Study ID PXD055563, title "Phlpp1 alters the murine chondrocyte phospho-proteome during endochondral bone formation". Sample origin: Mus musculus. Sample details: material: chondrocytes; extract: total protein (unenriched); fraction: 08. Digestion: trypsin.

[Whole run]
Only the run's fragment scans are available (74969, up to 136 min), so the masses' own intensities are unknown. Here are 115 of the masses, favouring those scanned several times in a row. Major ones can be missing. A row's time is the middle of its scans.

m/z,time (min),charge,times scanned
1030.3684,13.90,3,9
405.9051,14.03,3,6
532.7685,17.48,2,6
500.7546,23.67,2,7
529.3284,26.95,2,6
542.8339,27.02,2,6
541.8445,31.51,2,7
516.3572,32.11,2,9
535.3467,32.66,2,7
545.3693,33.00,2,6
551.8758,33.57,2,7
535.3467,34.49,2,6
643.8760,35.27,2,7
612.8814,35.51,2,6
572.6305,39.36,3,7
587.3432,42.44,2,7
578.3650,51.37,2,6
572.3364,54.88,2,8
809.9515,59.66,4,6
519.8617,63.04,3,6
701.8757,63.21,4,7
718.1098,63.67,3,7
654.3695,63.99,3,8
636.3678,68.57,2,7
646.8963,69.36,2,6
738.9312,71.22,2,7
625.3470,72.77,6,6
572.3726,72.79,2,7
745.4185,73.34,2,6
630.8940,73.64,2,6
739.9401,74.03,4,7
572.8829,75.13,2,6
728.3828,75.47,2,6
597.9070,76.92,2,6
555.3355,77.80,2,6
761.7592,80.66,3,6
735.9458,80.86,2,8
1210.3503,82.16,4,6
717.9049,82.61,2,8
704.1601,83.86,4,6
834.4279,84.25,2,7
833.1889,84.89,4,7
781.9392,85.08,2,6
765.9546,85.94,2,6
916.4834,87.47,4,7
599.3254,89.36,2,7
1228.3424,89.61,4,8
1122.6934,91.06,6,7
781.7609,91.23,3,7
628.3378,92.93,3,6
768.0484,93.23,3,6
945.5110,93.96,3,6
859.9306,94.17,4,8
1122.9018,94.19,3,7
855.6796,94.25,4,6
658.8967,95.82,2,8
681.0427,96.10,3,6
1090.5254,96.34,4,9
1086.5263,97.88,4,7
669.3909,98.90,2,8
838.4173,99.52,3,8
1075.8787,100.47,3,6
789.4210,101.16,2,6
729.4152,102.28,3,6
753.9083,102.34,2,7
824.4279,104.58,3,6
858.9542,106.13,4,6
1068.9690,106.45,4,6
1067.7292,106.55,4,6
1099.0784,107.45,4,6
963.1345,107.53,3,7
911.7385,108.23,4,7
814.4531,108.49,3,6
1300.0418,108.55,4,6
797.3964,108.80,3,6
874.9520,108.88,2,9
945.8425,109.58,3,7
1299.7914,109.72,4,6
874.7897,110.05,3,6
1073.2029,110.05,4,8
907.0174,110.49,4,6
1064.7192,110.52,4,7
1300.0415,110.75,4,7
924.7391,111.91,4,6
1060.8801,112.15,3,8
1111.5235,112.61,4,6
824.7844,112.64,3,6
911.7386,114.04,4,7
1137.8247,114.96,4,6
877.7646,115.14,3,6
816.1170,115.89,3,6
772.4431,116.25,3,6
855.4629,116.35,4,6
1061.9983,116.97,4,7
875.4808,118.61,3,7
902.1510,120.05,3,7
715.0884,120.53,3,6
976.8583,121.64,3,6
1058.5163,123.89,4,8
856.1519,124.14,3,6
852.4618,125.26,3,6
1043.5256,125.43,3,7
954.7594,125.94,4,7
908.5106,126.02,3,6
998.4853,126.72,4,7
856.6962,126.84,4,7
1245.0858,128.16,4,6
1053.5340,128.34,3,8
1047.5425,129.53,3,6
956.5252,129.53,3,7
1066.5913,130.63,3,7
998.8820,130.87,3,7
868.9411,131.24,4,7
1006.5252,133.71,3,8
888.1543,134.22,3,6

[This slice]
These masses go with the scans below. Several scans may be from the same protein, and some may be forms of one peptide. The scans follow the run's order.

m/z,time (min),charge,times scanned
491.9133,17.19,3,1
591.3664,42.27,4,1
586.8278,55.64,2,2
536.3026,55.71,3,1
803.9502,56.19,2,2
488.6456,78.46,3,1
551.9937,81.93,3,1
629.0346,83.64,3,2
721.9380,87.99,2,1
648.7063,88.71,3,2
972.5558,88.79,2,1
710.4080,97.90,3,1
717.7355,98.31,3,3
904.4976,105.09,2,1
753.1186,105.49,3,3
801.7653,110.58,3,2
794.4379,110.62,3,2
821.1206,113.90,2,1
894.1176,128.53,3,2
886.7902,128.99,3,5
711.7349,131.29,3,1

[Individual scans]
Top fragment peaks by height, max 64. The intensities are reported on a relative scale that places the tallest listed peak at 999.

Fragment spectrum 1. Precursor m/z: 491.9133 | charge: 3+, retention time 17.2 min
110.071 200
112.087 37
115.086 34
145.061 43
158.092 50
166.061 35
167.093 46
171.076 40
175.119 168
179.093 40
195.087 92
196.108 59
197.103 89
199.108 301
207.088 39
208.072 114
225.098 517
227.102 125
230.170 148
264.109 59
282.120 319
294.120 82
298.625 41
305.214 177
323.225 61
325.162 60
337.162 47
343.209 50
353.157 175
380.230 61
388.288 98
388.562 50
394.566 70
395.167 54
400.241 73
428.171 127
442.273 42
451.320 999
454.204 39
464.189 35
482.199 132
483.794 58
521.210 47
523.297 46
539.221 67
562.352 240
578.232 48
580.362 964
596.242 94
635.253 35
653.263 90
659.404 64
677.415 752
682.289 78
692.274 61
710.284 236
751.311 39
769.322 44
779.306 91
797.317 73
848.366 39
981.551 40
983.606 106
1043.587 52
Ranking:
1) SHGAEGGGGSPEK(tmtpro) 99%
Peak labels: 451.32 is y1 | 580.36 is y2 | 677.42 is y3 | 225.10 is b2 | 282.12 is b3 | 199.11 is internal-PE-CO | 562.35 is y2-H2O | 710.28 is b9 | 110.07 is immonium H | 305.21 is tag ion | 353.16 is b4 | 482.20 is b5 | 227.10 is internal-PE | 596.24 is b7 | 195.09 is internal-HG | 779.31 is b10-H2O | 653.26 is b8 | 197.10 is a2 | 682.29 is a9 | 797.32 is b10 | 539.22 is b6 | 659.40 is y3-H2O | 692.27 is b9-H2O | 325.16 is a4 | 264.11 is b3-H2O | 395.17 is internal-HGAE | 578.23 is b7-H2O | 521.21 is b6-H2O | 167.09 is internal-HG-CO | 769.32 is a10 | 145.06 is internal-GS | 298.63 is b7(2+) | 207.09 is b2-H2O | 454.20 is a5 | 464.19 is b5-H2O | 635.25 is b8-H2O

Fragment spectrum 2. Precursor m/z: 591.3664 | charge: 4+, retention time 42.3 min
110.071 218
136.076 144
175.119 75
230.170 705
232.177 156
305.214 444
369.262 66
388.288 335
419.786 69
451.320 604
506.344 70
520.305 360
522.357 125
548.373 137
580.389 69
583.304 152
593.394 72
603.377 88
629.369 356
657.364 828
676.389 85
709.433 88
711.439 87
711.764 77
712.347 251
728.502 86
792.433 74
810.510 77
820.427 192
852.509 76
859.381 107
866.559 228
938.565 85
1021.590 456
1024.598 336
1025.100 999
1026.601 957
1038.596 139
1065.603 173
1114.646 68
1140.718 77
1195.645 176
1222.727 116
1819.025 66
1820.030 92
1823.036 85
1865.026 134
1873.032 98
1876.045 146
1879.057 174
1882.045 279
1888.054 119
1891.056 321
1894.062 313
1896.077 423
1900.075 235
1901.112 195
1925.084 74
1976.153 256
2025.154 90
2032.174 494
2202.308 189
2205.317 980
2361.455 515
Ranking:
1) (tmtpro)-K(tmtpro)EVQEEQK(tmtpro)K(tmtpro) 90%
Peak labels: 451.32 is y1 | 305.21 is tag ion | 866.56 is b2 | 1222.73 is b5 | 676.39 is b6(2+) | 1140.72 is y4 | 506.34 is y3(2+) | 369.26 is b1(2+)
Looks chimeric with: (tmtpro)-ASGHYVTSAAAK(tmtpro), charge 3, m/z 591.00; its peaks: 520.31 is b3 | 522.36 is y2 | 593.39 is y3 | 657.36 is b4 | 820.43 is b5 | 852.51 is y6 | 1114.65 is y8

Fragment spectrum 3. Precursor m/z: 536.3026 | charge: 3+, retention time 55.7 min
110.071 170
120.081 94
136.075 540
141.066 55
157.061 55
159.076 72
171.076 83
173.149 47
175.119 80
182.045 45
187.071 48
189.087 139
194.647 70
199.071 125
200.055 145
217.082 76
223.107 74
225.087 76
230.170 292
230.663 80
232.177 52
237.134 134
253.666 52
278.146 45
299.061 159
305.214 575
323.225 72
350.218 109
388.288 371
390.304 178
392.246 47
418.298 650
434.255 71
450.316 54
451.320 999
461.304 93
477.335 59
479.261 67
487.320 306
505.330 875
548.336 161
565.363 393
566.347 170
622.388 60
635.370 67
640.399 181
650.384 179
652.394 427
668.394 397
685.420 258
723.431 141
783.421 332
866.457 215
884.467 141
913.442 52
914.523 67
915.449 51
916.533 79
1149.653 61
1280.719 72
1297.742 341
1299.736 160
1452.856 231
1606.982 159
Ranking:
1) (tmtpro)-LSYN(deam)TASNK(tmtpro) 99%
Peak labels: 451.32 is y1 | 505.33 is b2 | 418.30 is b1 | 305.21 is tag ion | 136.08 is immonium Y | 652.39 is y3 | 668.39 is b3 | 565.36 is y2 | 783.42 is b4 | 487.32 is b2-H2O | 866.46 is b5-H2O | 640.40 is a3 | 650.38 is b3-H2O | 390.30 is a1 | 548.34 is y2-NH3 | 884.47 is b5 | 723.43 is y4 | 189.09 is internal-N(deam)T-CO | 199.07 is internal-N(deam)T-H2O | 217.08 is internal-N(deam)T | 159.08 is internal-AS | 635.37 is y3-NH3 | 477.34 is a2 | 141.07 is internal-AS-H2O

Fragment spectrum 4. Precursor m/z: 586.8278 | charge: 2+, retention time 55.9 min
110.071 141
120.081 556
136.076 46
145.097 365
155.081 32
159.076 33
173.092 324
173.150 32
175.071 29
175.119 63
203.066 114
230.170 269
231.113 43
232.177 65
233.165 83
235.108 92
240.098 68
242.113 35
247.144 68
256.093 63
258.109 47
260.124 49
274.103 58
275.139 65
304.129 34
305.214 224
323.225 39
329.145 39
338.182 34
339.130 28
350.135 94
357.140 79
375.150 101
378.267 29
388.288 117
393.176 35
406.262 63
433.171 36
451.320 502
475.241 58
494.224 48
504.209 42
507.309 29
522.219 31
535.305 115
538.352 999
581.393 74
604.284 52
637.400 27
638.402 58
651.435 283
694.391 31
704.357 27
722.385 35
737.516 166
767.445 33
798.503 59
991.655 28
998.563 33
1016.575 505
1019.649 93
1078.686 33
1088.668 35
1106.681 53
Ranking:
1) TASDFISK(tmtpro) 99%
Peak labels: 538.35 is y2 | 120.08 is immonium F | 451.32 is y1 | 145.10 is a2 | 173.09 is b2 | 651.44 is y3 | 305.21 is tag ion | 203.07 is internal-SD | 375.15 is b4 | 350.14 is internal-SDF | 357.14 is b4-H2O | 256.09 is internal-ASD-H2O | 798.50 is y4 | 274.10 is internal-ASD | 260.12 is b3 | 494.22 is a5 | 504.21 is b5-H2O | 242.11 is b3-H2O | 159.08 is internal-AS | 155.08 is b2-H2O | 522.22 is b5 | 175.07 is internal-SD-CO

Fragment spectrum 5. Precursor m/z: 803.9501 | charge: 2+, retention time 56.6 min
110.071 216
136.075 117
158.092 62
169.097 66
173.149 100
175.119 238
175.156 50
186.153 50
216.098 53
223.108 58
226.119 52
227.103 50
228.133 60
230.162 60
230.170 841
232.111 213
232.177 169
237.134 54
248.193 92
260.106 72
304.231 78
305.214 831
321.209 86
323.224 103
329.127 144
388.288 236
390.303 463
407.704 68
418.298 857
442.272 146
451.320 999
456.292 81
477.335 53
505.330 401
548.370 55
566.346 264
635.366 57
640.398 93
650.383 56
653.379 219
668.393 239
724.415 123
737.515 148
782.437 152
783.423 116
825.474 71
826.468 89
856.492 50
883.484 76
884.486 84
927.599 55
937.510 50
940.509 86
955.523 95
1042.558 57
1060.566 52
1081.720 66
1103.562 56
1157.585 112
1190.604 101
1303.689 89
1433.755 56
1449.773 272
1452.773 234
The same neutral mass as scan 3, at another charge. A modification may sit on another residue here, which would move the fragments between the two sites. The peaks in common include that scan's b1, b2, b3 and y1.
Ranking:
1) (tmtpro)-LSYNTASN(deam)K(tmtpro) 99%
Peak labels: 451.32 is y1 | 418.30 is b1 | 305.21 is tag ion | 390.30 is a1 | 505.33 is b2 | 566.35 is y2 | 668.39 is b3 | 653.38 is y3 | 782.44 is b4 | 724.42 is y4 | 136.08 is immonium Y | 640.40 is a3 | 884.49 is b5 iso1 | 883.48 is b5 | 635.37 is y3-H2O | 650.38 is b3-H2O | 216.10 is internal-NT | 477.34 is a2

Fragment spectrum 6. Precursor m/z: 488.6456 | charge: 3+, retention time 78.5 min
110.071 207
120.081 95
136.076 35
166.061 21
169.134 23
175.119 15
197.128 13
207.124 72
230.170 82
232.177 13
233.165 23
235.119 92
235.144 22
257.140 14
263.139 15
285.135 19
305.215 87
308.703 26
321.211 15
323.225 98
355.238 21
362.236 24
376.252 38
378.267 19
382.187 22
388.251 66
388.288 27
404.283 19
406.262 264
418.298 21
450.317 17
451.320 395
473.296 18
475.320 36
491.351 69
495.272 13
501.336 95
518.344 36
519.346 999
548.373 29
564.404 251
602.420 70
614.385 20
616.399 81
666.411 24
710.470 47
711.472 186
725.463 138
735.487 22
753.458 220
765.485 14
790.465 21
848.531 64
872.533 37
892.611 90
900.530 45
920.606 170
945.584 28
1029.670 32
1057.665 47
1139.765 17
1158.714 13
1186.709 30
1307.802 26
Ranking:
1) (tmtpro)-TLPHFIK(tmtpro) 99%
Peak labels: 519.35 is b2 | 451.32 is y1 | 406.26 is b1 | 564.40 is y2 | 753.46 is b4 | 110.07 is immonium H | 711.47 is y3 | 725.46 is a4 | 501.34 is b2-H2O | 120.08 is immonium F | 235.12 is internal-PH | 305.22 is tag ion | 616.40 is b3 | 207.12 is internal-PH-CO | 491.35 is a2 | 848.53 is y4 | 900.53 is b5 | 872.53 is a5 | 945.58 is y5 | 382.19 is internal-PHF | 378.27 is a1 | 285.14 is internal-HF | 473.30 is y5(2+) | 257.14 is internal-HF-CO | 495.27 is internal-LPHF

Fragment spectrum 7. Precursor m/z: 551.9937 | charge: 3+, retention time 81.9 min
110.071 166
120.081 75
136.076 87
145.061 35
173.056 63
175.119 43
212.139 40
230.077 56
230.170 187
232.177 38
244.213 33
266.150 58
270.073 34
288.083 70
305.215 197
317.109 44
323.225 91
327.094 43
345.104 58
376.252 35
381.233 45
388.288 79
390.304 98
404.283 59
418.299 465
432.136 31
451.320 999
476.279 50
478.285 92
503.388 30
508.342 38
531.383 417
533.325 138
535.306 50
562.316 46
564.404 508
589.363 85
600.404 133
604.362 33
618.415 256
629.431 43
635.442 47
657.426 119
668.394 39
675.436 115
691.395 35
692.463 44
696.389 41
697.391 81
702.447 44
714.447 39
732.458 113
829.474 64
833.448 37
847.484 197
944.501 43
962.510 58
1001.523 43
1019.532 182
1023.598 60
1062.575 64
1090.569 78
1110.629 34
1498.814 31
Ranking:
1) (tmtpro)-LLSGGDDGALK(tmtpro) 99%
Peak labels: 451.32 is y1 | 564.40 is y2 | 418.30 is b1 | 531.38 is b2 | 618.42 is b3 | 305.22 is tag ion | 847.48 is b6 | 1019.53 is b8 | 600.40 is b3-H2O | 657.43 is b4-H2O | 675.44 is b4 | 732.46 is b5 | 390.30 is a1 | 1090.57 is b9 | 288.08 is internal-GDD | 1062.58 is a9 | 829.47 is b6-H2O | 173.06 is internal-GD | 962.51 is b7 | 345.10 is internal-GGDD | 230.08 is internal-GGD | 635.44 is y3 | 317.11 is internal-SGGD | 692.46 is y4 | 1001.52 is b8-H2O | 944.50 is b7-H2O | 714.45 is b5-H2O | 145.06 is internal-SG | 503.39 is a2

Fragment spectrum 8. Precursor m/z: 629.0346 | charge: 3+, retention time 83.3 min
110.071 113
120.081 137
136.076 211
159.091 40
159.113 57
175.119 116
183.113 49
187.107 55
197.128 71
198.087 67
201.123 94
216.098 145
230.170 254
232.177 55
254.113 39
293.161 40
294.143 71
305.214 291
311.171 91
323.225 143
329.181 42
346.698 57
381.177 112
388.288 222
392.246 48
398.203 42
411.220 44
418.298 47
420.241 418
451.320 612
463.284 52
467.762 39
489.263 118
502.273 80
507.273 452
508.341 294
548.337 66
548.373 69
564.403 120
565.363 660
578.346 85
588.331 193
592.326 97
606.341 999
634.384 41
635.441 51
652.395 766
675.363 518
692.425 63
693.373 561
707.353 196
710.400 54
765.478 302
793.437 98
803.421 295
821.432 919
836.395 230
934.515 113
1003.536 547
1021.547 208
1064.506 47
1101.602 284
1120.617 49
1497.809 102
Ranking: not identified
Seems to contain ions of: (tmtpro)-GTEDELDK(tmtpro)YSEALK(tmtpro), charge 4, m/z 628.35; its peaks: 451.32 is y1 | 463.28 is b2 | 564.40 is y2 | 592.33 is b3 | 635.44 is y3 | 707.35 is b4 | 836.40 is b5 | 1064.51 is b7

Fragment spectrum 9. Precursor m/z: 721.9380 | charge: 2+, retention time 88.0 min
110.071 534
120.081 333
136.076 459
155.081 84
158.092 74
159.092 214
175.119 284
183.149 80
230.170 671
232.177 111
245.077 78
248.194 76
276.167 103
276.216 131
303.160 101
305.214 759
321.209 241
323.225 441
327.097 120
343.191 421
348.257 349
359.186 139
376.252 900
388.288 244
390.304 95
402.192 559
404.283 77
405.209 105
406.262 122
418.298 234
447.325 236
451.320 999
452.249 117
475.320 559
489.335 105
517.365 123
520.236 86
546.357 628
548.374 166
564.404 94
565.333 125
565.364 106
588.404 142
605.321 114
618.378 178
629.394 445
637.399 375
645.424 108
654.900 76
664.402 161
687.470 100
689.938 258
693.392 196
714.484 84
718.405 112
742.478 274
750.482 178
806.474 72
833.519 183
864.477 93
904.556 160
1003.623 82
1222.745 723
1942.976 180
Ranking:
1) (tmtpro)-AVAM(ox)LWK(tmtpro) 99%
Peak labels: 451.32 is y1 | 376.25 is b1 | 305.21 is tag ion | 546.36 is b3 | 475.32 is b2 | 629.39 is b4-CH4SO | 637.40 is y2 | 348.26 is a1 | 742.48 is b5-CH4SO | 689.94 is prec-CH4SO(2+) | 447.33 is a2 | 159.09 is immonium W | 693.39 is b4 | 833.52 is y4-CH4SO | 750.48 is y3 | 904.56 is y5-CH4SO | 1003.62 is y6-CH4SO | 806.47 is b5

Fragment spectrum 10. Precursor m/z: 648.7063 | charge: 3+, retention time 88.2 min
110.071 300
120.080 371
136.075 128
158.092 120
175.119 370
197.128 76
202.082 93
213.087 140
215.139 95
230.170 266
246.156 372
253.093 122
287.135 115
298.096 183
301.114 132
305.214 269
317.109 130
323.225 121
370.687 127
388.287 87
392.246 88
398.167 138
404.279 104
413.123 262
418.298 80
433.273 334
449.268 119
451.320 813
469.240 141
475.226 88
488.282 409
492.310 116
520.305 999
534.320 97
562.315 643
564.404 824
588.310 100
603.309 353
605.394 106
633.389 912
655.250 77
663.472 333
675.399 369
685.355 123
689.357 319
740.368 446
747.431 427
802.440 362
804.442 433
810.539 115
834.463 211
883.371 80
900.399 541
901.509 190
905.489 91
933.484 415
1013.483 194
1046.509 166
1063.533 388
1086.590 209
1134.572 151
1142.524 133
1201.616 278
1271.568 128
Ranking:
1) (tmtpro)-SGALNSNDAFVLK(tmtpro) 99%
Peak labels: 520.31 is b3 | 633.39 is b4 | 564.40 is y2 | 451.32 is y1 | 747.43 is b5 | 1063.53 is b8 | 120.08 is immonium F | 663.47 is y3 | 305.21 is tag ion | 834.46 is b6 | 1046.51 is b8-NH3 | 1134.57 is b9 | 301.11 is internal-NDA | 317.11 is internal-SND | 449.27 is b2 | 492.31 is a3 | 810.54 is y4 | 605.39 is a4 | 392.25 is b1
Looks chimeric with: (tmtpro)-QELEEIC(cam)HDLEAR, charge 3, m/z 649.32; its peaks: 175.12 is y1 | 246.16 is y2 | 488.28 is y4 | 562.32 is b2 | 603.31 is y5 | 675.40 is b3 | 740.37 is y6 | 804.44 is b4 | 900.40 is y7 | 933.48 is b5 | 1013.48 is y8 | 1142.52 is y9 | 1271.57 is y10

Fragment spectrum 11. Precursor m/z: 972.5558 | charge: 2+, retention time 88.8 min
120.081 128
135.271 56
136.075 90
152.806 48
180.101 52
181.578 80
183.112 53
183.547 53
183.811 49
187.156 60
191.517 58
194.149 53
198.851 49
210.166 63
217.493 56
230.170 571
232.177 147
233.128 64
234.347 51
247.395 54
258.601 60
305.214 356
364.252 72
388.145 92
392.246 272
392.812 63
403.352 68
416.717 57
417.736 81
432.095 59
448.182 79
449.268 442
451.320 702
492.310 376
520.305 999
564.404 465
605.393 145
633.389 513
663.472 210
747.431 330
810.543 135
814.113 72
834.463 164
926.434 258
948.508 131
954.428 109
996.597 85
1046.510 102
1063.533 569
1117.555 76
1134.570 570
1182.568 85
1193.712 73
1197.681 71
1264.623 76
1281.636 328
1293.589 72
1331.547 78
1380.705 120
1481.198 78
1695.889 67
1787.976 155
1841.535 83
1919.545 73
The same neutral mass as scan 10, at another charge. The peaks in common include scan 10's b5, b6, b8, b9, y1, y2, y3 and y4.
Ranking:
1) (tmtpro)-SGALNSNDAFVLK(tmtpro) 99%
Peak labels: 520.31 is b3 | 451.32 is y1 | 1134.57 is b9 | 1063.53 is b8 | 633.39 is b4 | 564.40 is y2 | 449.27 is b2 | 492.31 is a3 | 305.21 is tag ion | 747.43 is b5 | 1281.64 is b10 | 392.25 is b1 | 663.47 is y3 | 834.46 is b6 | 605.39 is a4 | 810.54 is y4 | 948.51 is b7 | 120.08 is immonium F | 1380.71 is b11 | 1046.51 is b8-NH3 | 388.15 is internal-SNDA | 996.60 is y6 | 448.18 is internal-NDAF | 1264.62 is b10-NH3 | 364.25 is a1 | 1197.68 is y8

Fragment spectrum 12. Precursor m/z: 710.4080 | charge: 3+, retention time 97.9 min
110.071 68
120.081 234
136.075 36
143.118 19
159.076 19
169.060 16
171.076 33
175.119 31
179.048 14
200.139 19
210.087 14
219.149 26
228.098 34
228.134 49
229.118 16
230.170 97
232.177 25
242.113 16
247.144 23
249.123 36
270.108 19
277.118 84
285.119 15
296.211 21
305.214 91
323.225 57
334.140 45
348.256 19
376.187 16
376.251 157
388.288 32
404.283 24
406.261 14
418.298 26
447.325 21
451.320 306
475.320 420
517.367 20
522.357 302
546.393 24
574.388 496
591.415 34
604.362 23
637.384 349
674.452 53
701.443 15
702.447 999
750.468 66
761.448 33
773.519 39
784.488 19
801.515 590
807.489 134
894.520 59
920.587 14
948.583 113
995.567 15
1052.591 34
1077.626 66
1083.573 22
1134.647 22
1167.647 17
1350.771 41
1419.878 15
Ranking:
1) (tmtpro)-AVVQVFEGTSGIDAK(tmtpro) 99%
Peak labels: 702.45 is b4 | 801.52 is b5 | 574.39 is b3 | 475.32 is b2 | 637.38 is y3 | 451.32 is y1 | 522.36 is y2 | 120.08 is immonium F | 376.25 is b1 | 807.49 is y5 | 948.58 is b6 | 305.21 is tag ion | 277.12 is internal-FE | 750.47 is y4 | 1077.63 is b7 | 894.52 is y6 | 674.45 is a4 | 228.13 is internal-VQ | 334.14 is internal-FEG | 773.52 is a5 | 249.12 is internal-FE-CO | 1052.59 is y8 | 219.15 is internal-VF-CO | 546.39 is a3 | 247.14 is internal-VF | 1134.65 is b8 | 447.33 is a2 | 784.49 is b5-NH3 | 348.26 is a1 | 159.08 is internal-GT | 200.14 is internal-VQ-CO | 229.12 is internal-ID | 376.19 is internal-VFE | 995.57 is y7 | 920.59 is a6

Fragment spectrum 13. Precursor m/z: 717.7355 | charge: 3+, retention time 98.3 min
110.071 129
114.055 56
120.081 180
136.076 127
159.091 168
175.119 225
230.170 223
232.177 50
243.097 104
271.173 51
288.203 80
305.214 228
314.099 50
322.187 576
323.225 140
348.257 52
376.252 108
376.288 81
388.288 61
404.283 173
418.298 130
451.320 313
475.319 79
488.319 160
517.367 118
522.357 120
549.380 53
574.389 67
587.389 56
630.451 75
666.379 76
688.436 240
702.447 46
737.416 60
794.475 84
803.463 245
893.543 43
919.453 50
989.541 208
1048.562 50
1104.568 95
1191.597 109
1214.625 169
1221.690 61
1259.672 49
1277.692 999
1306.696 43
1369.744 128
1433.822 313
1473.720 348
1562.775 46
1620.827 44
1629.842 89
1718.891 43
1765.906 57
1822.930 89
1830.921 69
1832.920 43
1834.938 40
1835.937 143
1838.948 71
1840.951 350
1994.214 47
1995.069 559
Ranking:
1) (tmtpro)-AVVQVFEGTSGIDAK(tmtpro) plus a sodium ion in place of a proton (+21.982 Da), site not determined 40%
2) another sequence or form 60%
Peak labels: 451.32 is y1 | 305.21 is tag ion | 120.08 is immonium F | 522.36 is y2 | 376.25 is b1 | 1629.84 is b13 | 475.32 is b2 | 574.39 is b3 | 348.26 is a1 | 702.45 is b4

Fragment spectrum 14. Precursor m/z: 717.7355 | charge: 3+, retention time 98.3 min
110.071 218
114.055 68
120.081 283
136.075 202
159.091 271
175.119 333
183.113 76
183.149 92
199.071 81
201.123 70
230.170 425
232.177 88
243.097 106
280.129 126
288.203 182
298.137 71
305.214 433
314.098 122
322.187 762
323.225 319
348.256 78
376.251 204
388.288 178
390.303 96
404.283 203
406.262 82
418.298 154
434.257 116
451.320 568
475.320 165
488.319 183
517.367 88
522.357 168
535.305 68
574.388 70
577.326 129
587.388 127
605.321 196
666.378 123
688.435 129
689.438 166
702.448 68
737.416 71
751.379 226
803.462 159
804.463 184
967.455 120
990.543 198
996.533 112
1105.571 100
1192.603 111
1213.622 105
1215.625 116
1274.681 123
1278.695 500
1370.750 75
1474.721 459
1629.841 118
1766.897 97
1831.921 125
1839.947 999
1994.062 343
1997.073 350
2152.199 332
Ranking:
1) (tmtpro)-AVVQVFEGTSGIDAK(tmtpro), carrying a sodium ion in place of a proton (+21.982 Da) at an undetermined site 40%
2) another sequence or form 60%
Peak labels: 451.32 is y1 | 305.21 is tag ion | 120.08 is immonium F | 376.25 is b1 | 522.36 is y2 | 475.32 is b2 | 1629.84 is b13 | 348.26 is a1 | 574.39 is b3 | 702.45 is b4

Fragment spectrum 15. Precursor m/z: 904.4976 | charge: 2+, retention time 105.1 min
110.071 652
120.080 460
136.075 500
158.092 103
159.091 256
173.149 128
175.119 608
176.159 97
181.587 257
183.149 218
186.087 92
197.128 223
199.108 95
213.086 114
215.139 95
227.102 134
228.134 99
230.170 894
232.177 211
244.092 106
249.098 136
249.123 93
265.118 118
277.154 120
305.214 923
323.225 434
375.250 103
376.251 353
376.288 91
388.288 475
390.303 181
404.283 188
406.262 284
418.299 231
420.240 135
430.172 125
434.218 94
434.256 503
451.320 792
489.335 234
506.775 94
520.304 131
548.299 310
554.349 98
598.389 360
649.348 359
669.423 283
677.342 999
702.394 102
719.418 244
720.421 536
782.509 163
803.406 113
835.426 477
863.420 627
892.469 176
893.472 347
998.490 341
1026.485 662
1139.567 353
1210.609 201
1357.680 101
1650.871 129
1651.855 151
Ranking:
1) (tmtpro)-ENEWYLAFK(tmtpro) 99%
Peak labels: 677.34 is b3 | 305.21 is tag ion | 451.32 is y1 | 1026.49 is b5 | 863.42 is b4 | 434.26 is b1 | 136.08 is immonium Y | 835.43 is a4 | 120.08 is immonium F | 598.39 is y2 | 649.35 is a3 | 1139.57 is b6 | 998.49 is a5 | 548.30 is b2 | 406.26 is a1 | 669.42 is y3 | 159.09 is immonium W | 1210.61 is b7 | 782.51 is y4 | 520.30 is a2 | 430.17 is internal-NEW | 277.15 is internal-YL | 244.09 is internal-NE | 1357.68 is b8

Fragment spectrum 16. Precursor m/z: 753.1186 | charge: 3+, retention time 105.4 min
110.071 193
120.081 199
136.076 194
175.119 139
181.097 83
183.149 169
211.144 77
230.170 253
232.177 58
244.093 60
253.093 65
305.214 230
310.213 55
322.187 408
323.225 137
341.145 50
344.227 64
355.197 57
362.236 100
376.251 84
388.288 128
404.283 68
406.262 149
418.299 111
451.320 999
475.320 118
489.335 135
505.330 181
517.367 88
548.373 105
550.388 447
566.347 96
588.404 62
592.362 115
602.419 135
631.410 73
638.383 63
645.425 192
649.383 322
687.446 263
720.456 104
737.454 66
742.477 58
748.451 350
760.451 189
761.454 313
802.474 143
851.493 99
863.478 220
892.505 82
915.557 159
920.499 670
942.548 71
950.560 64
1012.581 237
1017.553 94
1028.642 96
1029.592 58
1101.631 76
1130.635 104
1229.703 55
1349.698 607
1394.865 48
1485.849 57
Ranking:
1) (tmtpro)-TVSGVN(deam)GPLVILDHVK(tmtpro) 99%
Peak labels: 451.32 is y1 | 920.50 is b7 | 550.39 is y2 | 748.45 is b5 | 649.38 is b4 | 687.45 is y3 | 305.21 is tag ion | 863.48 is b6 | 110.07 is immonium H | 505.33 is b2 | 183.15 is internal-PL-CO | 915.56 is y5 | 406.26 is b1 | 802.47 is y4 | 592.36 is b3 | 720.46 is a5 | 1130.64 is b9 | 1028.64 is y6 | 1017.55 is b8 | 892.51 is a7 | 211.14 is internal-PL | 253.09 is internal-DH | 344.23 is y3(2+) | 310.21 is internal-PLV | 1229.70 is b10 | 1394.87 is y10

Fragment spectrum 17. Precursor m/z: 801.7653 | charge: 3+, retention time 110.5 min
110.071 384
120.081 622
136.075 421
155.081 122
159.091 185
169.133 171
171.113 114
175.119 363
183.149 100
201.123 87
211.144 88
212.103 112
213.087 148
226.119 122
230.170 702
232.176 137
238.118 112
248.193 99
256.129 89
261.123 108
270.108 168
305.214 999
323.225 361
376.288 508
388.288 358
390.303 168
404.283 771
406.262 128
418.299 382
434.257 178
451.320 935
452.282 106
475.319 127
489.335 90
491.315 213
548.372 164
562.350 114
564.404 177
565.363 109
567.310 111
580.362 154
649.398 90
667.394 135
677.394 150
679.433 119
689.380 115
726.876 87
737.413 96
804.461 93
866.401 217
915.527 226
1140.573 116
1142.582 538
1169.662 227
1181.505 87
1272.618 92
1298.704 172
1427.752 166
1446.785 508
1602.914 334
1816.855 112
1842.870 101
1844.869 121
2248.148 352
Ranking:
1) (tmtpro)-VSWLGEEPVAGVWSEK(tmtpro), carrying a sodium ion in place of a proton (+21.982 Da) at an undetermined site 40%
2) another sequence or form 60%
Peak labels: 305.21 is tag ion | 451.32 is y1 | 404.28 is b1 | 376.29 is a1 | 491.32 is b2 | 159.09 is immonium W | 1298.70 is y9 | 1427.75 is y10 | 677.39 is b3 | 689.38 is y3 | 649.40 is a3

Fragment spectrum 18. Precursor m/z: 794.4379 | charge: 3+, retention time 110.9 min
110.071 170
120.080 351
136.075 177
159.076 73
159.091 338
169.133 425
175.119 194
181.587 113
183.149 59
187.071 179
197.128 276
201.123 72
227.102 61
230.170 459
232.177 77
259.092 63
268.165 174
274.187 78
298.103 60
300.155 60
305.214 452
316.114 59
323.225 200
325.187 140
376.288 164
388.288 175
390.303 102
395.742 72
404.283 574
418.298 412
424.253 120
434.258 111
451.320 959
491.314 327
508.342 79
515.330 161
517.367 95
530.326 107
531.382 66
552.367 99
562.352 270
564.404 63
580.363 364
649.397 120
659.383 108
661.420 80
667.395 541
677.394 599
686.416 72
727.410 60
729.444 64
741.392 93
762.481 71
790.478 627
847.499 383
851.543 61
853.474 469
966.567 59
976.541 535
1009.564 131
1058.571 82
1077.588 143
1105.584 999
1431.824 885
Ranking:
1) (tmtpro)-VSWLGEEPVAGVWSEK(tmtpro) 99%
Peak labels: 1105.58 is b7 | 451.32 is y1 | 790.48 is b4 | 677.39 is b3 | 404.28 is b1 | 667.40 is y3 | 976.54 is b6 | 853.47 is y4 | 305.21 is tag ion | 169.13 is internal-PV-CO | 847.50 is b5 | 580.36 is y2 | 159.09 is immonium W | 491.31 is b2 | 197.13 is internal-PV | 562.35 is y2-H2O | 187.07 is internal-GE | 268.17 is internal-PVA | 376.29 is a1 | 1077.59 is a7 | 325.19 is internal-PVAG | 1009.56 is y6 | 424.25 is internal-PVAGV | 649.40 is a3 | 659.38 is b3-H2O | 159.08 is internal-GE-CO | 762.48 is a4 | 259.09 is internal-EE | 227.10 is internal-EP | 298.10 is internal-GEE-H2O | 300.16 is internal-LGE | 316.11 is internal-GEE

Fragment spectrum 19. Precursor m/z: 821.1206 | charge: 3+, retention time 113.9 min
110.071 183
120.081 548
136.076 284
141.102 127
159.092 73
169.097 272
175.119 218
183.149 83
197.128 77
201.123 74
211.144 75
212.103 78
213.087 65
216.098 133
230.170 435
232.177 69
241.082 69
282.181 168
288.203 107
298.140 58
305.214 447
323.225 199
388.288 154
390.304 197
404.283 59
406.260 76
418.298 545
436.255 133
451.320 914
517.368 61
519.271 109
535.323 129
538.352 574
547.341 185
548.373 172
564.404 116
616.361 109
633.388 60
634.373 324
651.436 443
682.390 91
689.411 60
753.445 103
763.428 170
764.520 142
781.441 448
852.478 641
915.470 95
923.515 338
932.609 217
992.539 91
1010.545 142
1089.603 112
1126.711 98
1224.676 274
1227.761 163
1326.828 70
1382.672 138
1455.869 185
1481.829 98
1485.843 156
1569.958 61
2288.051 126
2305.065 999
Ranking:
1) (tmtpro)-IESFAASQEDFPALLSK(tmtpro) 99%
Peak labels: 451.32 is y1 | 852.48 is b5 | 538.35 is y2 | 120.08 is immonium F | 418.30 is b1 | 781.44 is b4 | 305.21 is tag ion | 651.44 is y3 | 923.52 is b6 | 634.37 is b3 | 169.10 is internal-PA | 932.61 is y6 | 390.30 is a1 | 547.34 is b2 | 763.43 is b4-H2O | 282.18 is internal-PAL | 764.52 is y4 | 1010.55 is b7 | 1382.67 is b10 | 216.10 is internal-SQ | 141.10 is internal-PA-CO | 616.36 is b3-H2O | 753.45 is a4 | 992.54 is b7-H2O | 201.12 is internal-LS

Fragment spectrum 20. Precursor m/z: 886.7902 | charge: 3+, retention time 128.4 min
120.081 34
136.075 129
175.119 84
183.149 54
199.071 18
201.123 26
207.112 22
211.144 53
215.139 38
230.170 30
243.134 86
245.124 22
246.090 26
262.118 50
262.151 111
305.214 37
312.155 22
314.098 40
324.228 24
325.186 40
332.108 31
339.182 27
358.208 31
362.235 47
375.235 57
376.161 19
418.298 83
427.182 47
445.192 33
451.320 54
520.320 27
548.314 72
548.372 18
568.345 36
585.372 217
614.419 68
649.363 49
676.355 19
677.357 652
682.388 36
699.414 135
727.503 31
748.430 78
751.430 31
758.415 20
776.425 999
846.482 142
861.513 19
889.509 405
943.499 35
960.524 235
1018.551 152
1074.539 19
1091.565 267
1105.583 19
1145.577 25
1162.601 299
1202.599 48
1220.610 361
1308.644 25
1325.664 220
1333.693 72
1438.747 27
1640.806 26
Ranking:
1) (tmtpro)-GWEVLESDLYAMNFNPIISR 99%
Peak labels: 776.43 is b4 | 677.36 is b3 | 889.51 is b5 | 1220.61 is b8 | 1162.60 is y10 | 1091.57 is y9 | 960.52 is y8 | 1325.66 is y11 | 585.37 is y5 | 1018.55 is b6 | 846.48 is y7 | 699.41 is y6 | 136.08 is immonium Y | 262.15 is y2 | 243.13 is internal-LE | 175.12 is y1 | 748.43 is a4 | 1333.69 is b9 | 548.31 is b2 | 375.24 is y3 | 183.15 is internal-PI-CO | 211.14 is internal-PI | 262.12 is internal-NF | 649.36 is a3 | 1202.60 is b8-H2O | 362.24 is b1 | 325.19 is internal-NPI | 314.10 is internal-ESD-H2O | 215.14 is internal-LE-CO | 305.21 is tag ion | 682.39 is y6-NH3 | 568.35 is y5-NH3 | 943.50 is y8-NH3 | 120.08 is immonium F | 445.19 is internal-LESD | 358.21 is y3-NH3 | 332.11 is internal-ESD | 1438.75 is y12 | 520.32 is a2 | 246.09 is internal-MN | 1640.81 is y14 | 201.12 is internal-IS | 1308.64 is y11-NH3 | 1145.58 is y10-NH3 | 324.23 is internal-PII | 245.12 is y2-NH3 | 758.42 is b4-H2O | 1105.58 is b7 | 376.16 is internal-NFN | 861.51 is a5 | 1074.54 is y9-NH3

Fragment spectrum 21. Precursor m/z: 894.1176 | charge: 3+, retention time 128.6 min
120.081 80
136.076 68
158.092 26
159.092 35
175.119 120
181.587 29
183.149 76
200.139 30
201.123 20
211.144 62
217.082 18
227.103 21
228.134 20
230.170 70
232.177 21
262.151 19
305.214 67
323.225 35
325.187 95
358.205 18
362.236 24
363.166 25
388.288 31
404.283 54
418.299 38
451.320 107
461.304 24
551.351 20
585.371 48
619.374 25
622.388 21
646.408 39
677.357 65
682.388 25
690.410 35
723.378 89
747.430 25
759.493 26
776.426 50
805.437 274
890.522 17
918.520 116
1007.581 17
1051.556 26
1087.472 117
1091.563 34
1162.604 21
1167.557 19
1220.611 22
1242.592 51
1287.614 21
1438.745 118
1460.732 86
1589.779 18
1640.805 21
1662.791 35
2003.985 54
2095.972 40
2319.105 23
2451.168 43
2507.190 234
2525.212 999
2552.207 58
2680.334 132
Against scan 20, this peptide measures about 21.98 Da heavier. Shared peaks include that scan's b3, b4, y1, y2, y5, y9, y10 and y12. Moved by the same mass: scan 20's b8 to 1242.59, y14 to 1662.79.
Ranking:
1) (tmtpro)-GWEVLESDLYAMNFNPIISR + a sodium ion in place of a proton (+21.982 Da) (site open) 90%
Peak labels: 2680.33 is prec | 175.12 is y1 | 1438.75 is y12 | 325.19 is internal-NPI | 120.08 is immonium F | 136.08 is immonium Y | 305.21 is tag ion | 677.36 is b3 | 2003.99 is y17 | 1242.59 is b8 | 776.43 is b4 | 585.37 is y5 | 2095.97 is b15 | 159.09 is immonium W | 1662.79 is y14 | 1091.56 is y9 | 158.09 is y1-NH3 | 682.39 is y6-NH3 | 362.24 is b1 | 2319.11 is y19 | 1162.60 is y10 | 262.15 is y2 | 358.21 is y3-NH3 | 1589.78 is b11

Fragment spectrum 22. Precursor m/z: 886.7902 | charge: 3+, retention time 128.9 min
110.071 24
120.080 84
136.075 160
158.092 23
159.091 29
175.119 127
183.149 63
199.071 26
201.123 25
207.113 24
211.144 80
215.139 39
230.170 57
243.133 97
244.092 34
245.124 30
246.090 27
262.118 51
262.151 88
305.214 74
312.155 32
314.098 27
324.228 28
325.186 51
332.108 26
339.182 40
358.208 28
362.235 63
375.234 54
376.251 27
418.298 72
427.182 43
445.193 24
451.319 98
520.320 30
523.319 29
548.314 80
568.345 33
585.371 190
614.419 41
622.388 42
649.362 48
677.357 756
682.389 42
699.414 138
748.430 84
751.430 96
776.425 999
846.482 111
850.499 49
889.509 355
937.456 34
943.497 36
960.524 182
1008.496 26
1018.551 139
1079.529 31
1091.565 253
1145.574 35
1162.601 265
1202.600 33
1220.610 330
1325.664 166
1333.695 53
The same precursor as scan 20. The peaks in common include that scan's y3, y5, y6, y7, y8, y9, y10 and y11.
Ranking:
1) (tmtpro)-GWEVLESDLYAMNFNPIISR 99%
Peak labels: 776.43 is b4 | 677.36 is b3 | 889.51 is b5 | 1220.61 is b8 | 1162.60 is y10 | 1091.57 is y9 | 585.37 is y5 | 960.52 is y8 | 1325.66 is y11 | 136.08 is immonium Y | 1018.55 is b6 | 699.41 is y6 | 175.12 is y1 | 846.48 is y7 | 243.13 is internal-LE | 262.15 is y2 | 748.43 is a4 | 120.08 is immonium F | 548.31 is b2 | 211.14 is internal-PI | 305.21 is tag ion | 183.15 is internal-PI-CO | 362.24 is b1 | 375.23 is y3 | 1333.70 is b9 | 262.12 is internal-NF | 325.19 is internal-NPI | 649.36 is a3 | 682.39 is y6-NH3 | 215.14 is internal-LE-CO | 943.50 is y8-NH3 | 1145.57 is y10-NH3 | 568.35 is y5-NH3 | 1202.60 is b8-H2O | 520.32 is a2 | 245.12 is y2-NH3 | 159.09 is immonium W | 324.23 is internal-PII | 358.21 is y3-NH3 | 314.10 is internal-ESD-H2O | 246.09 is internal-MN | 332.11 is internal-ESD | 201.12 is internal-IS | 445.19 is internal-LESD | 158.09 is y1-NH3

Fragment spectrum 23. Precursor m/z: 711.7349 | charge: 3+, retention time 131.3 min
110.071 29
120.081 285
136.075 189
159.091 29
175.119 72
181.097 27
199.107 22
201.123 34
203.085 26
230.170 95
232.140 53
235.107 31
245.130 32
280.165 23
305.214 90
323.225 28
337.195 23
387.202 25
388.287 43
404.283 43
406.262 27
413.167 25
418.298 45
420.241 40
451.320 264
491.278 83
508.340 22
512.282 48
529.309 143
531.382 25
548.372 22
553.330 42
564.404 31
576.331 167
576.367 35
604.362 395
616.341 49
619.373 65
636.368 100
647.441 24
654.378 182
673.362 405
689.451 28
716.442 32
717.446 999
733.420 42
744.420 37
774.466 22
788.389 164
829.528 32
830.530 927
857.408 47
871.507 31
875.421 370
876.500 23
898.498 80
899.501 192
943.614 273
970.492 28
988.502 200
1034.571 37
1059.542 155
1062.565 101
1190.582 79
Ranking:
1) (tmtpro)-DALLLLMALSDGSPTVGR 99%
Peak labels: 717.45 is b4 | 830.53 is b5 | 673.36 is y7 | 604.36 is b3 | 875.42 is y9 | 943.61 is b6 | 988.50 is y10 | 788.39 is y8 | 1059.54 is y11 | 529.31 is y5 | 305.21 is tag ion | 491.28 is b2 | 1190.58 is y12 | 175.12 is y1 | 232.14 is y2 | 616.34 is y6 | 512.28 is y5-NH3 | 857.41 is y9-H2O | 420.24 is b1 | 576.37 is a3 | 201.12 is internal-LS | 245.13 is internal-LM | 689.45 is a4 | 970.49 is y10-H2O | 181.10 is internal-PT-H2O | 203.09 is internal-MA | 199.11 is internal-PT

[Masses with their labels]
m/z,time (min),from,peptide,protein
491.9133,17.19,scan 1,SHGAEGGGGSPEK(tmtpro),Mindy1
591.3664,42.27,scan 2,(tmtpro)-K(tmtpro)EVQEEQK(tmtpro)K(tmtpro),Nqo1
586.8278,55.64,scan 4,TASDFISK(tmtpro),Gsn
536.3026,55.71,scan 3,(tmtpro)-LSYN(deam)TASNK(tmtpro),Rpl34
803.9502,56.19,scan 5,(tmtpro)-LSYNTASN(deam)K(tmtpro),Rpl34
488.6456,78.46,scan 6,(tmtpro)-TLPHFIK(tmtpro),Polr2a
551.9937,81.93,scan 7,(tmtpro)-LLSGGDDGALK(tmtpro),Grwd1
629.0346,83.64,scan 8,unassigned,-
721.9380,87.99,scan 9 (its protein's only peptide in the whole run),(tmtpro)-AVAM(ox)LWK(tmtpro),Sdhd (rests on one peptide)
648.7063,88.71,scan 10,(tmtpro)-SGALNSNDAFVLK(tmtpro),Gsn
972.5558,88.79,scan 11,(tmtpro)-SGALNSNDAFVLK(tmtpro),Gsn
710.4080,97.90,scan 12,(tmtpro)-AVVQVFEGTSGIDAK(tmtpro),Atp6v1b2
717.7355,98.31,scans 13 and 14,(tmtpro)-AVVQVFEGTSGIDAK(tmtpro) with a sodium ion in place of a proton (+21.982 Da) (unlocalised) (only a guess),"Atp6v1b2, if the peptide is right"
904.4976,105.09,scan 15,(tmtpro)-ENEWYLAFK(tmtpro),Msh2
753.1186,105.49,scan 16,(tmtpro)-TVSGVN(deam)GPLVILDHVK(tmtpro),Atp6v1b2
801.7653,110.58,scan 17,"(tmtpro)-VSWLGEEPVAGVWSEK(tmtpro) and a sodium ion in place of a proton (+21.982 Da), position not fixed by the fragments (only a guess)","Grwd1, if the peptide is right"
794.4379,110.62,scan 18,(tmtpro)-VSWLGEEPVAGVWSEK(tmtpro),Grwd1
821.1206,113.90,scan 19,(tmtpro)-IESFAASQEDFPALLSK(tmtpro),Fhip1b
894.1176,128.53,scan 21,"(tmtpro)-GWEVLESDLYAMNFNPIISR and a sodium ion in place of a proton (+21.982 Da), position not fixed by the fragments",Nqo1
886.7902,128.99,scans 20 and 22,(tmtpro)-GWEVLESDLYAMNFNPIISR,Nqo1
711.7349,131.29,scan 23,(tmtpro)-DALLLLMALSDGSPTVGR,Fhip1b

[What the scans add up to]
- Scans 2, 20, 21 and 22: 2 peptides of NAD(P)H dehydrogenase [quinone] 1 (Nqo1, Q64669). These scans cover residues 34-53 and 241-249 of its 274 residues.
- Scans 4, 10 and 11: 2 peptides of Gelsolin (Gsn, P13020). These scans cover residues 359-366 and 583-595 of its 780 residues.
- Scans 7 and 18: 2 peptides of Glutamate-rich WD repeat-containing protein 1 (Grwd1, Q810D6). These scans cover residues 157-172 and 323-333 of its 446 residues. Scan 17 may belong here too.
- Scans 12 and 16: 2 peptides of V-type proton ATPase subunit B, brain isoform (Atp6v1b2, P62814). These scans cover residues 49-64 and 94-108 of its 511 residues. Scans 13 and 14 may belong here too.
- Scans 19 and 23: 2 peptides of FHF complex subunit HOOK-interacting protein 1B (Fhip1b, Q3U2I3). These scans cover residues 232-249 and 811-827 of its 975 residues.